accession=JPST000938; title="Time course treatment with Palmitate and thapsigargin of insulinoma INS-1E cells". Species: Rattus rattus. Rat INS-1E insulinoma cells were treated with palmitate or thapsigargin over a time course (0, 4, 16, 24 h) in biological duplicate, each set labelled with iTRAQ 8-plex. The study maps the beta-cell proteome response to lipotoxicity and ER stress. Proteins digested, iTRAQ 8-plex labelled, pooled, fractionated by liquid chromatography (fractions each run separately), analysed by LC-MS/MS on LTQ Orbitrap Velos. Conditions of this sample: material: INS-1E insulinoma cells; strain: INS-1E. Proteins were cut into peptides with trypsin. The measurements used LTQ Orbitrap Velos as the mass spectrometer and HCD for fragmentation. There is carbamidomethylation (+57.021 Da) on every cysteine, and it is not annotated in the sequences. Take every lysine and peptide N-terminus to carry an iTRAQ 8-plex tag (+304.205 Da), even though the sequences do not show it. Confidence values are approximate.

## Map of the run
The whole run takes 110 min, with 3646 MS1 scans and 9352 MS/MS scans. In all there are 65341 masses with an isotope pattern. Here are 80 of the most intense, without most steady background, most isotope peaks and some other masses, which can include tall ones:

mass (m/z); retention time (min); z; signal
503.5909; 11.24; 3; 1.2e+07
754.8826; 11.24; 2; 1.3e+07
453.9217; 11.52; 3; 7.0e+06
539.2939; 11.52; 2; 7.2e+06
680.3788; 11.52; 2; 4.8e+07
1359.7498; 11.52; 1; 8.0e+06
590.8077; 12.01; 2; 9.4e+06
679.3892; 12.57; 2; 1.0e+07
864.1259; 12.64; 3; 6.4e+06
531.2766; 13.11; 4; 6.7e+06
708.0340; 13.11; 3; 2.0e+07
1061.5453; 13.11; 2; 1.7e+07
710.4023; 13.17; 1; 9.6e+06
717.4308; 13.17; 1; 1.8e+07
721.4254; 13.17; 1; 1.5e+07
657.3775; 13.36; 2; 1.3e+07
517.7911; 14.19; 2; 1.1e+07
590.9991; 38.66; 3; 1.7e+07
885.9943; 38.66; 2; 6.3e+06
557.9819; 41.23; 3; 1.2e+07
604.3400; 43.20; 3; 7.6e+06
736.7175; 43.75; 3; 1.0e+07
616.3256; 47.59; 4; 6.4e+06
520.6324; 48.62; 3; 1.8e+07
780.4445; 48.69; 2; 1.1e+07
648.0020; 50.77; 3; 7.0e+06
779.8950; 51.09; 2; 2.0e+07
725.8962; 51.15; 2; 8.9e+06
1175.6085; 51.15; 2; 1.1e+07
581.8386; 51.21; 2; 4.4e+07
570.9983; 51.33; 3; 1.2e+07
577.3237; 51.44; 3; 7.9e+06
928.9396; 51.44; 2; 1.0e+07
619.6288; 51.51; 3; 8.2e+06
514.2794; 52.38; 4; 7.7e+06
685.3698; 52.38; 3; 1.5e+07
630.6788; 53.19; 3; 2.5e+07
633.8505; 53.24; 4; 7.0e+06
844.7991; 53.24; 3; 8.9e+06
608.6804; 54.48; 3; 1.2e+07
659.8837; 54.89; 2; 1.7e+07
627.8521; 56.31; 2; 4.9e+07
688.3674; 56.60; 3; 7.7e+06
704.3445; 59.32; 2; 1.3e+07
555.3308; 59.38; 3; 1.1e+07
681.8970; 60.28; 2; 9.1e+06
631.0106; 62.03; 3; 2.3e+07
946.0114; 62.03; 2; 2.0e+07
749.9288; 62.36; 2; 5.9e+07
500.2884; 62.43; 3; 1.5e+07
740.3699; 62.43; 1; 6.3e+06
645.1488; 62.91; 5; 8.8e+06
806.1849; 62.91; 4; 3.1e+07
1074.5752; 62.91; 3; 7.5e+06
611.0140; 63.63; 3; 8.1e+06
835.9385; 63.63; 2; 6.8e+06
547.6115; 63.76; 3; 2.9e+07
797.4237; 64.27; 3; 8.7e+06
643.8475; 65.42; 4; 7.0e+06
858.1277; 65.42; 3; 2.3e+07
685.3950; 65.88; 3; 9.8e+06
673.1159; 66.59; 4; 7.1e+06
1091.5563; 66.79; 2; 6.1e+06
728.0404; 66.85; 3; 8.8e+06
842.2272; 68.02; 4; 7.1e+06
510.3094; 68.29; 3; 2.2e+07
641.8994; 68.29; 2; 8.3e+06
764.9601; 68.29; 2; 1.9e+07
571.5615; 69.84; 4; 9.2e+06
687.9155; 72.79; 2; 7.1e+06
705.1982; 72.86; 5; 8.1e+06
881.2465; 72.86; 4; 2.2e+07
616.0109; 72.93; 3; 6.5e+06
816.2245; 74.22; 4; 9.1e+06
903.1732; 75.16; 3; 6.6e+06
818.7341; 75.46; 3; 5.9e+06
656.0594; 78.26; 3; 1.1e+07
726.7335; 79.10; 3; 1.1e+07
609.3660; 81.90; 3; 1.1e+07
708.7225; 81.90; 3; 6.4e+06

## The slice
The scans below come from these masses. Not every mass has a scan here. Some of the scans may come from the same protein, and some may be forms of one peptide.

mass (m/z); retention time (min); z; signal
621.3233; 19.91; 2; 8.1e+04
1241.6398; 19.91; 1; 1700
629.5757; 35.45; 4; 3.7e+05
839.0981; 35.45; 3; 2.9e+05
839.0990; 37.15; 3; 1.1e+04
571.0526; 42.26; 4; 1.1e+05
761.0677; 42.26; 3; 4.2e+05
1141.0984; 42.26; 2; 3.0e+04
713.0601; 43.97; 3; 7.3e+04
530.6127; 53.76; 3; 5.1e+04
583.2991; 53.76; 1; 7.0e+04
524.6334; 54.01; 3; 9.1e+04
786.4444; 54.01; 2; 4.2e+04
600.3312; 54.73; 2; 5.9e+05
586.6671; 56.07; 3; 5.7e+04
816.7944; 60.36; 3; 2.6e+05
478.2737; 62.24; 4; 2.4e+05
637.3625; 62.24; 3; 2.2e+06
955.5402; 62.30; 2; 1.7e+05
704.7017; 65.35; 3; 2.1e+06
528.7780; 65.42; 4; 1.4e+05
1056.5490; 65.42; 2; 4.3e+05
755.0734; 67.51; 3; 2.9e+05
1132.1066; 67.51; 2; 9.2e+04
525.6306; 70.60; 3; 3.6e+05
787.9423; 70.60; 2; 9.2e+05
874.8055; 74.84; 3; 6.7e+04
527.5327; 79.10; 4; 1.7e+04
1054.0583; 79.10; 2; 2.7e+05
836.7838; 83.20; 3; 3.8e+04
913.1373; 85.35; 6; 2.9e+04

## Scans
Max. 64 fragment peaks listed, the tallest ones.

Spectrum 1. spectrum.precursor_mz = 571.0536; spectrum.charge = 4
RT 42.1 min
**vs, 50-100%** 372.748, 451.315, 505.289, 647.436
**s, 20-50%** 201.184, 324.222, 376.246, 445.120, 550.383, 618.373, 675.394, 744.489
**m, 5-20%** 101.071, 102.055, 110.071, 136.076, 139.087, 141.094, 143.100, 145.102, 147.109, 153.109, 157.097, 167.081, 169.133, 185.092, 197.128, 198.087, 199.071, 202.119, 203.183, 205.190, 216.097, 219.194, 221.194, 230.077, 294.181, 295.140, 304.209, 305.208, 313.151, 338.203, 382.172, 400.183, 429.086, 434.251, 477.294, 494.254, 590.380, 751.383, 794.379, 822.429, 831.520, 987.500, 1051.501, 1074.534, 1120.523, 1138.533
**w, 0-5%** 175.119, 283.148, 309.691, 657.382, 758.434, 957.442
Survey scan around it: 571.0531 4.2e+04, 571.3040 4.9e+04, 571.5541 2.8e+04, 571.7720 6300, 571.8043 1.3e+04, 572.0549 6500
Interpretation: AELGM(+15.99)NDSPSQSPPVK
Match confidence: secure, 99%
Peak labels: 101.071 Q immonium, 102.055 E immonium, 157.097 int SP-28, 167.081 int SP-18, 169.133 int PV-28, 185.092 int SP, 197.128 int PV, 198.087 int SQ-18, 216.097 int SQ, 230.077 int ND, 294.181 int PPV, 295.140 int PSQ-18, 305.208 cleaved tag, 313.151 int PSQ, 324.222 y3^2, 372.748 y4^2, 376.246 b1, 400.183 int SPSQ, 451.315 y1, 477.294 a2, 505.289 b2, 550.383 y2, 590.380 a3, 618.373 b3, 647.436 y3, 657.382 b4-18, 675.394 b4, 744.489 y4, 758.434 b5-64, 822.429 b5, 831.520 y5, 987.500 b7-64, 1051.501 b7, 1074.534 b8-64, 1120.523 b8-18, 1138.533 b8

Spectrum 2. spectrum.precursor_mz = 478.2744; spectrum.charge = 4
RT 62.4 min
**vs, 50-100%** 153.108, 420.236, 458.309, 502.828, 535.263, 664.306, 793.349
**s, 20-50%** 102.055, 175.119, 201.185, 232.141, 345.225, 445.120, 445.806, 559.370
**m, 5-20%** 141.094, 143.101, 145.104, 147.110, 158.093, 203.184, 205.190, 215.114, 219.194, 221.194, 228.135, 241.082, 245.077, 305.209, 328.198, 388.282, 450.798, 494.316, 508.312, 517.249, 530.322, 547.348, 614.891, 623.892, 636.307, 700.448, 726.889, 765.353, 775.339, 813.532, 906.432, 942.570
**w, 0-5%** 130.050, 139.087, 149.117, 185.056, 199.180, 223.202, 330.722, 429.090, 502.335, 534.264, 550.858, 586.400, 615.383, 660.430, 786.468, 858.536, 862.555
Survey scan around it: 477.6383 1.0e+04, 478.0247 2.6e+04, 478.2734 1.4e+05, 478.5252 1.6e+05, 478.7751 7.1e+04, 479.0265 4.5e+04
Interpretation: N(+0.98)DEELNKLLGR
Match confidence: secure, 99%
Peak labels: 102.055 E immonium, 158.093 y1-17, 175.119 y1, 215.114 y2-17, 228.135 int LN, 232.141 y2, 245.077 int DE, 305.209 cleaved tag, 328.198 y3-17, 345.225 y3, 420.236 b1, 445.806 y5^2, 458.309 y4, 494.316 y6-17^2, 502.828 y6^2, 517.249 b2-18, 535.263 b2, 547.348 int NK, 550.858 y7-17^2, 559.370 y7^2, 614.891 y8-18^2, 615.383 y8-17^2, 623.892 y8^2, 636.307 a3, 660.430 int LNK, 664.306 b3, 726.889 b7^2, 765.353 a4, 775.339 b4-18, 793.349 b4, 906.432 b5

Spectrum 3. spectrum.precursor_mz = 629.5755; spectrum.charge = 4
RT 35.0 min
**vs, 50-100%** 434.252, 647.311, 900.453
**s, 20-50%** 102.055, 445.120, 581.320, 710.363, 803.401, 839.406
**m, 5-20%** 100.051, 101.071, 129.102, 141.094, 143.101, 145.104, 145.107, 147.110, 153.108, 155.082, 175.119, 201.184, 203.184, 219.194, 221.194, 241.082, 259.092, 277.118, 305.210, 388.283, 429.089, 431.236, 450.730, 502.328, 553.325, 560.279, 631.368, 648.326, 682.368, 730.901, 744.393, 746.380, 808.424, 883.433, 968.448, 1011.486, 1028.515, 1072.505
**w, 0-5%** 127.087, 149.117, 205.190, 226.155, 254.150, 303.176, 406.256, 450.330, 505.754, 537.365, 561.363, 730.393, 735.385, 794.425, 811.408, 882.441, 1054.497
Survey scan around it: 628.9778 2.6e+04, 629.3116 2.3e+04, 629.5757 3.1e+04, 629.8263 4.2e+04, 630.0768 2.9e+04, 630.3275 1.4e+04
Interpretation: EFEEESKQPGVSEQQR
Match confidence: secure, 99%
Peak labels: 101.071 Q immonium, 102.055 E immonium, 127.087 int PG-28, 155.082 int PG, 175.119 y1, 241.082 int EE-18, 254.150 int PGV, 259.092 int EE, 277.118 int FE, 303.176 y2, 305.210 cleaved tag, 406.256 a1, 431.236 y3, 434.252 b1, 450.730 y8^2, 505.754 y9-18^2, 553.325 a2, 560.279 y4, 561.363 int KQ, 581.320 b2, 647.311 y5, 682.368 a3, 710.363 b3, 730.901 y10^2, 735.385 b7-18^2, 744.393 b7^2, 746.380 y6, 803.401 y7, 808.424 b8^2, 811.408 a4, 839.406 b4, 882.441 y8-18, 883.433 y8-17, 900.453 y8, 968.448 b5, 1011.486 y9-17, 1028.515 y9

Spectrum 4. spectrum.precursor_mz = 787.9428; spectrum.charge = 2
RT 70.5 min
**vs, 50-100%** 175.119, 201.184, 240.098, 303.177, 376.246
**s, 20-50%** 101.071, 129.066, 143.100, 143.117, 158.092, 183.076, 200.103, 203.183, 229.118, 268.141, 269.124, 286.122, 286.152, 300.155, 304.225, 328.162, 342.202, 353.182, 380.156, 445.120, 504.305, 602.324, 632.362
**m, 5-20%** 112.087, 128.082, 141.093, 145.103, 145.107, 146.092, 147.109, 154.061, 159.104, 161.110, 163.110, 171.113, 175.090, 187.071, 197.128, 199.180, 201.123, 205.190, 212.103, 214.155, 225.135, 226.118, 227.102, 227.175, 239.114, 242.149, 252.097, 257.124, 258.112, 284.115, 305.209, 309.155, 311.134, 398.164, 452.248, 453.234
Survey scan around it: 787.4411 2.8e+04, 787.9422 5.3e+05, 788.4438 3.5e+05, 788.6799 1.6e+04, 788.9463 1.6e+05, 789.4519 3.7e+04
Interpretation: AQQLLDAVEQR
Match confidence: secure, 99%
Peak labels: 101.071 Q immonium, 112.087 R-17 immonium, 158.092 y1-17, 175.119 y1, 286.152 y2-17, 300.155 int LDA, 303.177 y2, 305.209 cleaved tag, 342.202 int LLD, 376.246 b1, 504.305 b2, 602.324 y5, 632.362 b3

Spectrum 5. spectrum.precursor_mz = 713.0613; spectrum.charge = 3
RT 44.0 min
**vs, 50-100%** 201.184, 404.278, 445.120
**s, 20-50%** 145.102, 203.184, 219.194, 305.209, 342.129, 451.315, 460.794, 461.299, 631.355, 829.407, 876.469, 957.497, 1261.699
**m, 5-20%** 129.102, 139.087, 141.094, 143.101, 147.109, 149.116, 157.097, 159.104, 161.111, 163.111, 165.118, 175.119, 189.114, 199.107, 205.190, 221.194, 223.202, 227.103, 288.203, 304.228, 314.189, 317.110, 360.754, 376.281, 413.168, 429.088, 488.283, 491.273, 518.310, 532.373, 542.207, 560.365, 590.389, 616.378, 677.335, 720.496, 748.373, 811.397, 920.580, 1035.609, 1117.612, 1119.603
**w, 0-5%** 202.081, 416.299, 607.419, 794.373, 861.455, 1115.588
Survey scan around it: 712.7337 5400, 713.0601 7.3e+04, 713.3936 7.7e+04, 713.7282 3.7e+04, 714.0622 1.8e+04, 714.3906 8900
Interpretation: VGVSGGDPEDAEIRK
Match confidence: secure, 99%
Peak labels: 202.081 int SGG, 305.209 cleaved tag, 317.110 int SGGD, 342.129 int DPE, 360.754 y3^2, 376.281 a1, 404.278 b1, 413.168 int PEDA, 451.315 y1, 460.794 y5^2, 461.299 b2, 518.310 y6^2, 532.373 a3, 542.207 int PEDAE, 560.365 b3, 590.389 y2-17, 607.419 y2, 631.355 y8^2, 720.496 y3, 876.469 b7, 920.580 y5, 1035.609 y6, 1261.699 y8

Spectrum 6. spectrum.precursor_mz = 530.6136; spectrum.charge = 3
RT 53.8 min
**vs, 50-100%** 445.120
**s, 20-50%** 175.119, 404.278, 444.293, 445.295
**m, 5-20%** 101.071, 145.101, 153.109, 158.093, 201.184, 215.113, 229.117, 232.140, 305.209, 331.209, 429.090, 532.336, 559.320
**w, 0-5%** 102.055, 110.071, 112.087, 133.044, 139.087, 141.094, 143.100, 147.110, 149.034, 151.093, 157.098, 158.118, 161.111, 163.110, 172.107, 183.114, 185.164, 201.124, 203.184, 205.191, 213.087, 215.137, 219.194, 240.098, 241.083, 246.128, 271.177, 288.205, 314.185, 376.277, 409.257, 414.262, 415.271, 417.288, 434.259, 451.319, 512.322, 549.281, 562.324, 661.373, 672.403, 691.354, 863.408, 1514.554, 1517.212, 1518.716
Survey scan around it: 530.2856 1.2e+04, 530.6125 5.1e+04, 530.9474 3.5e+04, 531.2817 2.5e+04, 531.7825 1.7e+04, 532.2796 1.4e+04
Interpretation: unidentified

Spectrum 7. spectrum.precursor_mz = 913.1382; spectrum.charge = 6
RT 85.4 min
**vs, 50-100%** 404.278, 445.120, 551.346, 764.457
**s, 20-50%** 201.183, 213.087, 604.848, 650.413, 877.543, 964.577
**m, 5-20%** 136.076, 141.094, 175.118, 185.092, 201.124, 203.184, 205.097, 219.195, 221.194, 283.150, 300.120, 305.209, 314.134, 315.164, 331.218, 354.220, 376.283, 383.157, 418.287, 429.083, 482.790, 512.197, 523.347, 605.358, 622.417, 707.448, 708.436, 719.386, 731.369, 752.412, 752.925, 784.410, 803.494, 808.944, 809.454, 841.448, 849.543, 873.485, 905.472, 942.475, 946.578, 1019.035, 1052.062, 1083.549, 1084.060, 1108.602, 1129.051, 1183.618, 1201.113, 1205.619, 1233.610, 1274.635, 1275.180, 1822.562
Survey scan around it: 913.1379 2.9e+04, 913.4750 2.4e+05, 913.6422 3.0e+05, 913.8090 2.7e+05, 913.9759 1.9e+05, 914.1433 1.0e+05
Interpretation: no reliable match

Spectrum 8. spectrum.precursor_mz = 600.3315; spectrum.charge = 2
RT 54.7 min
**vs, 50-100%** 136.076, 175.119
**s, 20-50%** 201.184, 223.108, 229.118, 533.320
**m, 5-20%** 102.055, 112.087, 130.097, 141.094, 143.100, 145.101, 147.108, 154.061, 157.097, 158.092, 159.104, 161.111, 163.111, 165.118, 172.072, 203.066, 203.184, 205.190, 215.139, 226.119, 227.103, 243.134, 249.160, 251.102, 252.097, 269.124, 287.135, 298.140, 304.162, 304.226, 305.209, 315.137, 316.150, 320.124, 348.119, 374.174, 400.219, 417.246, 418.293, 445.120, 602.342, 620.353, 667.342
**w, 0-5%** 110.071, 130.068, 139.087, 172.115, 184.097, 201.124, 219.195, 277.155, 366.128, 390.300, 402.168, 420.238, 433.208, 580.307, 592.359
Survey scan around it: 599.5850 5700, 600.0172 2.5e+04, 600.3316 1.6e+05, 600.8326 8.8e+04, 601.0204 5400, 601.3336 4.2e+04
Interpretation: IDSYIER
Match confidence: secure, 99%
Peak labels: 102.055 E immonium, 112.087 R-17 immonium, 136.076 Y immonium, 158.092 y1-17, 175.119 y1, 203.066 int DS, 215.139 int IE-28, 223.108 int SY-28, 243.134 int IE, 249.160 int YI-28, 251.102 int SY, 277.155 int YI, 287.135 y2-17, 304.162 y2, 305.209 cleaved tag, 348.119 int DSY-18, 366.128 int DSY, 390.300 a1, 400.219 y3-17, 417.246 y3, 418.293 b1, 533.320 b2, 580.307 y4, 592.359 a3, 602.342 b3-18, 620.353 b3, 667.342 y5

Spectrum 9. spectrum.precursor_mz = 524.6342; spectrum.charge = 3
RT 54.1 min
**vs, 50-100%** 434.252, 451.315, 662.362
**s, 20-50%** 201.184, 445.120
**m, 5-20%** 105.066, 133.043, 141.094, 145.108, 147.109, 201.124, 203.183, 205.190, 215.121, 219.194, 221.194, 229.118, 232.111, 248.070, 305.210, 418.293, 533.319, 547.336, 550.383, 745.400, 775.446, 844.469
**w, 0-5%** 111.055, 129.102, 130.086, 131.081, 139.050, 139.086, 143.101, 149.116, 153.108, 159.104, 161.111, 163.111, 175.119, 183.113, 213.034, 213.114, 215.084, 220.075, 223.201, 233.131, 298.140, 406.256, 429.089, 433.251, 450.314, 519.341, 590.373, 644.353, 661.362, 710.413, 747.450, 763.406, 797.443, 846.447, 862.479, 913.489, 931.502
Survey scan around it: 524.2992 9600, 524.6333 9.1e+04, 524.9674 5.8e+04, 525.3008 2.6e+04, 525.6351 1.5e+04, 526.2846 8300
Interpretation: EIDISCVK
Match confidence: secure, 99%
Peak labels: 133.043 C(cam) immonium, 183.113 int IS-18, 201.124 int IS, 220.075 int SC-28, 229.118 int ID, 248.070 int SC, 305.210 cleaved tag, 406.256 a1, 434.252 b1, 451.315 y1, 519.341 a2, 547.336 b2, 550.383 y2, 644.353 b3-18, 662.362 b3, 710.413 y3, 747.450 a4, 775.446 b4, 797.443 y4, 844.469 b5-18, 862.479 b5

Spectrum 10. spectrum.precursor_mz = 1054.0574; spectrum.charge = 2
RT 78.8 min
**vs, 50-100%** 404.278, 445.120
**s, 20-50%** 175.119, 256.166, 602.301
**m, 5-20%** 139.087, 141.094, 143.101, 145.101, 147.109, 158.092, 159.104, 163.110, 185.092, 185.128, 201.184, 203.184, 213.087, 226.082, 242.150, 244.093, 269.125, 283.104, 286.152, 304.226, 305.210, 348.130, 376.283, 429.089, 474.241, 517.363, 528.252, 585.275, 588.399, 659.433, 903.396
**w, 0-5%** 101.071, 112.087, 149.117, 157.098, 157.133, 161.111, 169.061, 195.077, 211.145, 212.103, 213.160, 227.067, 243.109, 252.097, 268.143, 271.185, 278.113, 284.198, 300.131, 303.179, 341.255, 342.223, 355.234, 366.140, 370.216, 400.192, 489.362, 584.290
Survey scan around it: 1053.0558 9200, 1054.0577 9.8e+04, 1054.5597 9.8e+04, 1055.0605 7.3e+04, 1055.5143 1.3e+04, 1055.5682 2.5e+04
Interpretation: VIAALLQTM(+15.99)EDQGNQR
Match confidence: secure, 99%
Peak labels: 101.071 Q immonium, 112.087 R-17 immonium, 158.092 y1-17, 175.119 y1, 256.166 int IAA, 286.152 y2-17, 300.131 int QGN, 303.179 y2, 305.210 cleaved tag, 355.234 int LLQ, 376.283 a1, 400.192 y3-17, 404.278 b1, 474.241 y4, 489.362 a2, 517.363 b2, 585.275 y5-17, 588.399 b3, 602.301 y5, 659.433 b4

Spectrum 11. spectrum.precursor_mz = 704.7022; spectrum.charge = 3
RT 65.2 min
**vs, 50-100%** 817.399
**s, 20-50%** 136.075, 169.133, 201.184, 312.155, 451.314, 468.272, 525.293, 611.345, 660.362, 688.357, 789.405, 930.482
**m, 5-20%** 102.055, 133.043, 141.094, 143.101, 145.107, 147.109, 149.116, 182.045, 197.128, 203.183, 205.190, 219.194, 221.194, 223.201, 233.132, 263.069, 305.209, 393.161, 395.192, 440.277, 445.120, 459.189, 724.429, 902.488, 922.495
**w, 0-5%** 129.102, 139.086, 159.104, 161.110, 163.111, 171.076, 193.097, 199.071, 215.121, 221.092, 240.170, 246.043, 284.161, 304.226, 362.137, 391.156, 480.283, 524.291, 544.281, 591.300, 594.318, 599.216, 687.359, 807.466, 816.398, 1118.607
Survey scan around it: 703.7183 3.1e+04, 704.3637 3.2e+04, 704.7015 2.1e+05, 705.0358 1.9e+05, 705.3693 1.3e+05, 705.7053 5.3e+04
Interpretation: YGYEIPVDM(+15.99)LCK
Match confidence: secure, 99%
Peak labels: 102.055 E immonium, 133.043 C(cam) immonium, 136.075 Y immonium, 169.133 int PV-28, 193.097 int GY-28, 197.128 int PV, 221.092 int GY, 263.069 int DM(+15.99), 305.209 cleaved tag, 312.155 int PVD, 362.137 int VDM(+15.99), 440.277 a1, 451.314 y1, 459.189 int PVDM(+15.99), 468.272 b1, 525.293 b2, 594.318 y2-17, 611.345 y2, 660.362 a3, 688.357 b3, 724.429 y3, 789.405 a4, 807.466 y4-64, 817.399 b4, 902.488 a5, 922.495 y5-64, 930.482 b5, 1118.607 y7-64

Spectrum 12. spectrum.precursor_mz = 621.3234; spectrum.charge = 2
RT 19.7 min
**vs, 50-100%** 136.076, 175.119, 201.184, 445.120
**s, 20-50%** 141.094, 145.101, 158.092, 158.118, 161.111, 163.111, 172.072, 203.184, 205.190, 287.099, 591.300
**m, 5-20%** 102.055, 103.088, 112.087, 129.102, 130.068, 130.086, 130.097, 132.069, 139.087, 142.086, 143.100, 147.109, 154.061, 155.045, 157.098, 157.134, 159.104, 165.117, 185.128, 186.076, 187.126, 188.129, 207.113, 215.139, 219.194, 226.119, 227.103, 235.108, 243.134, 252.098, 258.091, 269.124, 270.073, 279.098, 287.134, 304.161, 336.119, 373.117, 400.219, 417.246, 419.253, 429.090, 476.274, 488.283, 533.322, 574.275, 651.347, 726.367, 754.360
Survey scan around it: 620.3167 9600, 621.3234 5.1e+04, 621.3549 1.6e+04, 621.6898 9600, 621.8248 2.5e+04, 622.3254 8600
Interpretation: NGDYALER
Match confidence: secure, 99%
Peak labels: 102.055 E immonium, 112.087 R-17 immonium, 136.076 Y immonium, 158.092 y1-17, 175.119 y1, 287.134 y2-17, 304.161 y2, 336.119 int GDY, 400.219 y3-17, 417.246 y3, 419.253 b1, 476.274 b2, 488.283 y4, 574.275 b3-17, 591.300 b3, 651.347 y5, 726.367 a4, 754.360 b4

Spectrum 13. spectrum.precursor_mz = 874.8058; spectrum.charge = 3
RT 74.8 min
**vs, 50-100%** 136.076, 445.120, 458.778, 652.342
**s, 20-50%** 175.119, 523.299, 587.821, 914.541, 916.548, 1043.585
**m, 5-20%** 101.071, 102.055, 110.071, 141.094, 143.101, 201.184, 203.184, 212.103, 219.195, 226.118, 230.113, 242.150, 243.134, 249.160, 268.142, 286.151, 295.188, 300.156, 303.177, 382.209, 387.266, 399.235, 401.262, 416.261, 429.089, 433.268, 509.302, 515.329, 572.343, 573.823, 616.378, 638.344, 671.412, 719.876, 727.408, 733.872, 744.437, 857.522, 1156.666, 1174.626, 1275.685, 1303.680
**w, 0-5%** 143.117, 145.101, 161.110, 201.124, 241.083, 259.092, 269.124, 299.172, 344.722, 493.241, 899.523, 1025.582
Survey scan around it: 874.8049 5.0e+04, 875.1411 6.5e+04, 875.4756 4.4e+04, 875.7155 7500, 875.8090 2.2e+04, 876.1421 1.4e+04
Interpretation: QRVLDEEEYIEGLQTVIQR
Match confidence: secure, 99%
Peak labels: 101.071 Q immonium, 102.055 E immonium, 136.076 Y immonium, 175.119 y1, 201.124 int TV, 212.103 int QT-18, 230.113 int QT, 241.083 int EE-18, 242.150 int LQ, 243.134 int IE, 259.092 int EE, 286.151 y2-17, 295.188 b2^2, 299.172 int GLQ, 300.156 int IEG, 303.177 y2, 344.722 b3^2, 399.235 y3-17, 401.262 b4^2, 416.261 y3, 433.268 b1, 458.778 b5^2, 515.329 y4, 523.299 b6^2, 572.343 b2-17, 587.821 b7^2, 616.378 y5, 652.342 b8^2, 671.412 b3-17, 727.408 y6-17, 733.872 b9^2, 744.437 y6, 857.522 y7, 899.523 b5-17, 914.541 y8, 916.548 b5, 1025.582 y9-18, 1043.585 y9, 1156.666 y10, 1174.626 b7, 1275.685 a8, 1303.680 b8

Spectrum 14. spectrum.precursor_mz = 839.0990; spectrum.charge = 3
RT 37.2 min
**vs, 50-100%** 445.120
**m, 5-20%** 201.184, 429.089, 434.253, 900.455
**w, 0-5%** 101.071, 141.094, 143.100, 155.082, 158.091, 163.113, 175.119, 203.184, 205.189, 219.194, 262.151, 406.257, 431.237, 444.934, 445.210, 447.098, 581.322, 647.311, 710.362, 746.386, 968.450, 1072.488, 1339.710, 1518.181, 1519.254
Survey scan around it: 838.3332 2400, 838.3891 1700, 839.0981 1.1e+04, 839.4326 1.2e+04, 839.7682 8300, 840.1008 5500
The same neutral mass as scan 3, in a different charge state, but 2 min later. Recurring here: that scan's b2, b3, b5, y1, y3, y5, y6 and y8.
Interpretation: EFEEESKQPGVSEQQR
Match confidence: secure, 99%
Peak labels: 101.071 Q immonium, 158.091 y1-17, 175.119 y1, 406.257 a1, 431.237 y3, 434.253 b1, 581.322 b2, 647.311 y5, 710.362 b3, 746.386 y6, 900.455 y8, 968.450 b5

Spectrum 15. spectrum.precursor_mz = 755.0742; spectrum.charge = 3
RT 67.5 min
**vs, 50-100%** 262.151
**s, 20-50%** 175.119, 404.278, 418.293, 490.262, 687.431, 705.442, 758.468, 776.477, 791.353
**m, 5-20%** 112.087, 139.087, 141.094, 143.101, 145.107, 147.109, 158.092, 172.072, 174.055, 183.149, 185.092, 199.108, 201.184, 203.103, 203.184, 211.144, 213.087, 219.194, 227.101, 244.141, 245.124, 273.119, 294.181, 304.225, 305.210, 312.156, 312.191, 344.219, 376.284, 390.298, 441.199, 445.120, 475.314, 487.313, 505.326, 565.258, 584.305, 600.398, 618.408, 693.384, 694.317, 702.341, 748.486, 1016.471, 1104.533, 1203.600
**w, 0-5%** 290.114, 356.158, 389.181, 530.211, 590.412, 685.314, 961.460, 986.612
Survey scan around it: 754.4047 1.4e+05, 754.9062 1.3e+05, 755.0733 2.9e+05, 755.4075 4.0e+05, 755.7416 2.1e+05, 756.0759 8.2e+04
Interpretation: LSLSAPLTTNGLPESTDSR
Match confidence: secure, 99%
Peak labels: 112.087 R-17 immonium, 158.092 y1-17, 172.072 int NG, 175.119 y1, 183.149 int PL-28, 185.092 int TT-18, 199.108 int PE-28, 203.103 int TT, 211.144 int PL, 227.101 int PE, 244.141 y2-18, 245.124 y2-17, 262.151 y2, 273.119 int TNG, 294.181 int PLT-18, 305.210 cleaved tag, 312.191 int PLT, 390.298 a1, 418.293 b1, 487.313 b2-18, 505.326 b2, 530.211 int PESTD, 565.258 y5, 584.305 int PLTTNG, 590.412 a3, 600.398 b3-18, 618.408 b3, 687.431 b4-18, 705.442 b4, 748.486 a5, 758.468 b5-18, 776.477 b5, 791.353 y7, 961.460 y9, 986.612 b7

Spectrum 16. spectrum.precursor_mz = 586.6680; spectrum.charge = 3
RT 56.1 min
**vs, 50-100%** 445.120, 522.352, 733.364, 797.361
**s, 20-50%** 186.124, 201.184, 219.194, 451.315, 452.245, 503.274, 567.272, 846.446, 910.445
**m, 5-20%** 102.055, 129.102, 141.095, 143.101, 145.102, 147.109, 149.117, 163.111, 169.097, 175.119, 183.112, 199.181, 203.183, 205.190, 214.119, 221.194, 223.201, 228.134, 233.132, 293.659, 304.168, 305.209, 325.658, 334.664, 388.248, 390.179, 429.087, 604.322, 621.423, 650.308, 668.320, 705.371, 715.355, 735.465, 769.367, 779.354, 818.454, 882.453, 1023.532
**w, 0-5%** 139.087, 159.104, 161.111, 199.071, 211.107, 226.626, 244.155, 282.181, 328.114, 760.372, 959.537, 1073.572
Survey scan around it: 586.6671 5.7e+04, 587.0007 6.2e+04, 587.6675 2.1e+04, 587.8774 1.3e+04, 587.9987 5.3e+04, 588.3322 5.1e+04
Interpretation: M(+15.99)DTELLNVAK
Match confidence: secure, 99%
Peak labels: 102.055 E immonium, 305.209 cleaved tag, 451.315 y1, 452.245 b1, 503.274 b2-64, 522.352 y2, 567.272 b2, 604.322 b3-64, 621.423 y3, 650.308 b3-18, 668.320 b3, 733.364 b4-64, 735.465 y4, 769.367 a4, 779.354 b4-18, 797.361 b4, 846.446 b5-64, 882.453 a5, 910.445 b5, 959.537 b6-64, 1023.532 b6, 1073.572 b7-64

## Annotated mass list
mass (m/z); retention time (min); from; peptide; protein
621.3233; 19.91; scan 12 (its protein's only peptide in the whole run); NGDYALER; Sardh (rests on one peptide)
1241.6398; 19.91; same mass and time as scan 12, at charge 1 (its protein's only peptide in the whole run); NGDYALER; Sardh (rests on one peptide)
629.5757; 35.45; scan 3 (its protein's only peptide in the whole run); EFEEESKQPGVSEQQR; Mta2 (rests on one peptide)
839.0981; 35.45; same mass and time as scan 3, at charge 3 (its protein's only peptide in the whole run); EFEEESKQPGVSEQQR; Mta2 (rests on one peptide)
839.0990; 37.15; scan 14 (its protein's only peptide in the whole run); EFEEESKQPGVSEQQR; Mta2 (rests on one peptide)
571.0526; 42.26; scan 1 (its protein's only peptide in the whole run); AELGM(+15.99)NDSPSQSPPVK; Acss2 (rests on one peptide)
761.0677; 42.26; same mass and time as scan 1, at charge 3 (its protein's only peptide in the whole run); AELGM(+15.99)NDSPSQSPPVK; Acss2 (rests on one peptide)
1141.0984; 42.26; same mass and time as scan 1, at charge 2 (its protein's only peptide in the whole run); AELGM(+15.99)NDSPSQSPPVK; Acss2 (rests on one peptide)
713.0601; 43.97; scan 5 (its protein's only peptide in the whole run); VGVSGGDPEDAEIRK; Man1a2 (rests on one peptide)
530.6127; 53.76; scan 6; no label; -
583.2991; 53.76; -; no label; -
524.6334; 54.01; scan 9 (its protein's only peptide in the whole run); EIDISCVK; Ephb2 (rests on one peptide)
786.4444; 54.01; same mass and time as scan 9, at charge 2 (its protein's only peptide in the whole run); EIDISCVK; Ephb2 (rests on one peptide)
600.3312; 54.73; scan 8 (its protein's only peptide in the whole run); IDSYIER; Kit (rests on one peptide)
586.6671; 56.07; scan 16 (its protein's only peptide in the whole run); M(+15.99)DTELLNVAK; Tep1 (rests on one peptide)
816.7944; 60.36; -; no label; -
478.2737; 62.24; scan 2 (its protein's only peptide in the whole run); N(+0.98)DEELNKLLGR; Histone H2A type 1-C (P0C169) (or a close relative) (rests on one peptide)
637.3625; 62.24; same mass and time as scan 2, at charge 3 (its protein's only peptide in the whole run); N(+0.98)DEELNKLLGR; Histone H2A type 1-C (P0C169) (or a close relative) (rests on one peptide)
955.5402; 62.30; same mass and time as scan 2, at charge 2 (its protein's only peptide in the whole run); N(+0.98)DEELNKLLGR; Histone H2A type 1-C (P0C169) (or a close relative) (rests on one peptide)
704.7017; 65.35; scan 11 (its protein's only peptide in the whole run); YGYEIPVDM(+15.99)LCK; Psma6 (rests on one peptide)
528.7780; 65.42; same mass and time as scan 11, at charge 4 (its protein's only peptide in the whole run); YGYEIPVDM(+15.99)LCK; Psma6 (rests on one peptide)
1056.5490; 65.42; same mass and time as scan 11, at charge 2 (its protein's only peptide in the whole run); YGYEIPVDM(+15.99)LCK; Psma6 (rests on one peptide)
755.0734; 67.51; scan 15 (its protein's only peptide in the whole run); LSLSAPLTTNGLPESTDSR; Ppp4r2 (rests on one peptide)
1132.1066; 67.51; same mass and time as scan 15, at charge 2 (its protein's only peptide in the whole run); LSLSAPLTTNGLPESTDSR; Ppp4r2 (rests on one peptide)
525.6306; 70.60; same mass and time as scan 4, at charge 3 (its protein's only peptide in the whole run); AQQLLDAVEQR; C5h1orf122 (rests on one peptide)
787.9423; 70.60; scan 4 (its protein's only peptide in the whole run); AQQLLDAVEQR; C5h1orf122 (rests on one peptide)
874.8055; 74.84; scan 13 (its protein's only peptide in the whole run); QRVLDEEEYIEGLQTVIQR; Ess2 (rests on one peptide)
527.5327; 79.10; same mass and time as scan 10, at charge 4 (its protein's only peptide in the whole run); VIAALLQTM(+15.99)EDQGNQR; Ipo5 (rests on one peptide)
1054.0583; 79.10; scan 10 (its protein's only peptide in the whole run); VIAALLQTM(+15.99)EDQGNQR; Ipo5 (rests on one peptide)
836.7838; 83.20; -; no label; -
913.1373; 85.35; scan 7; no label; -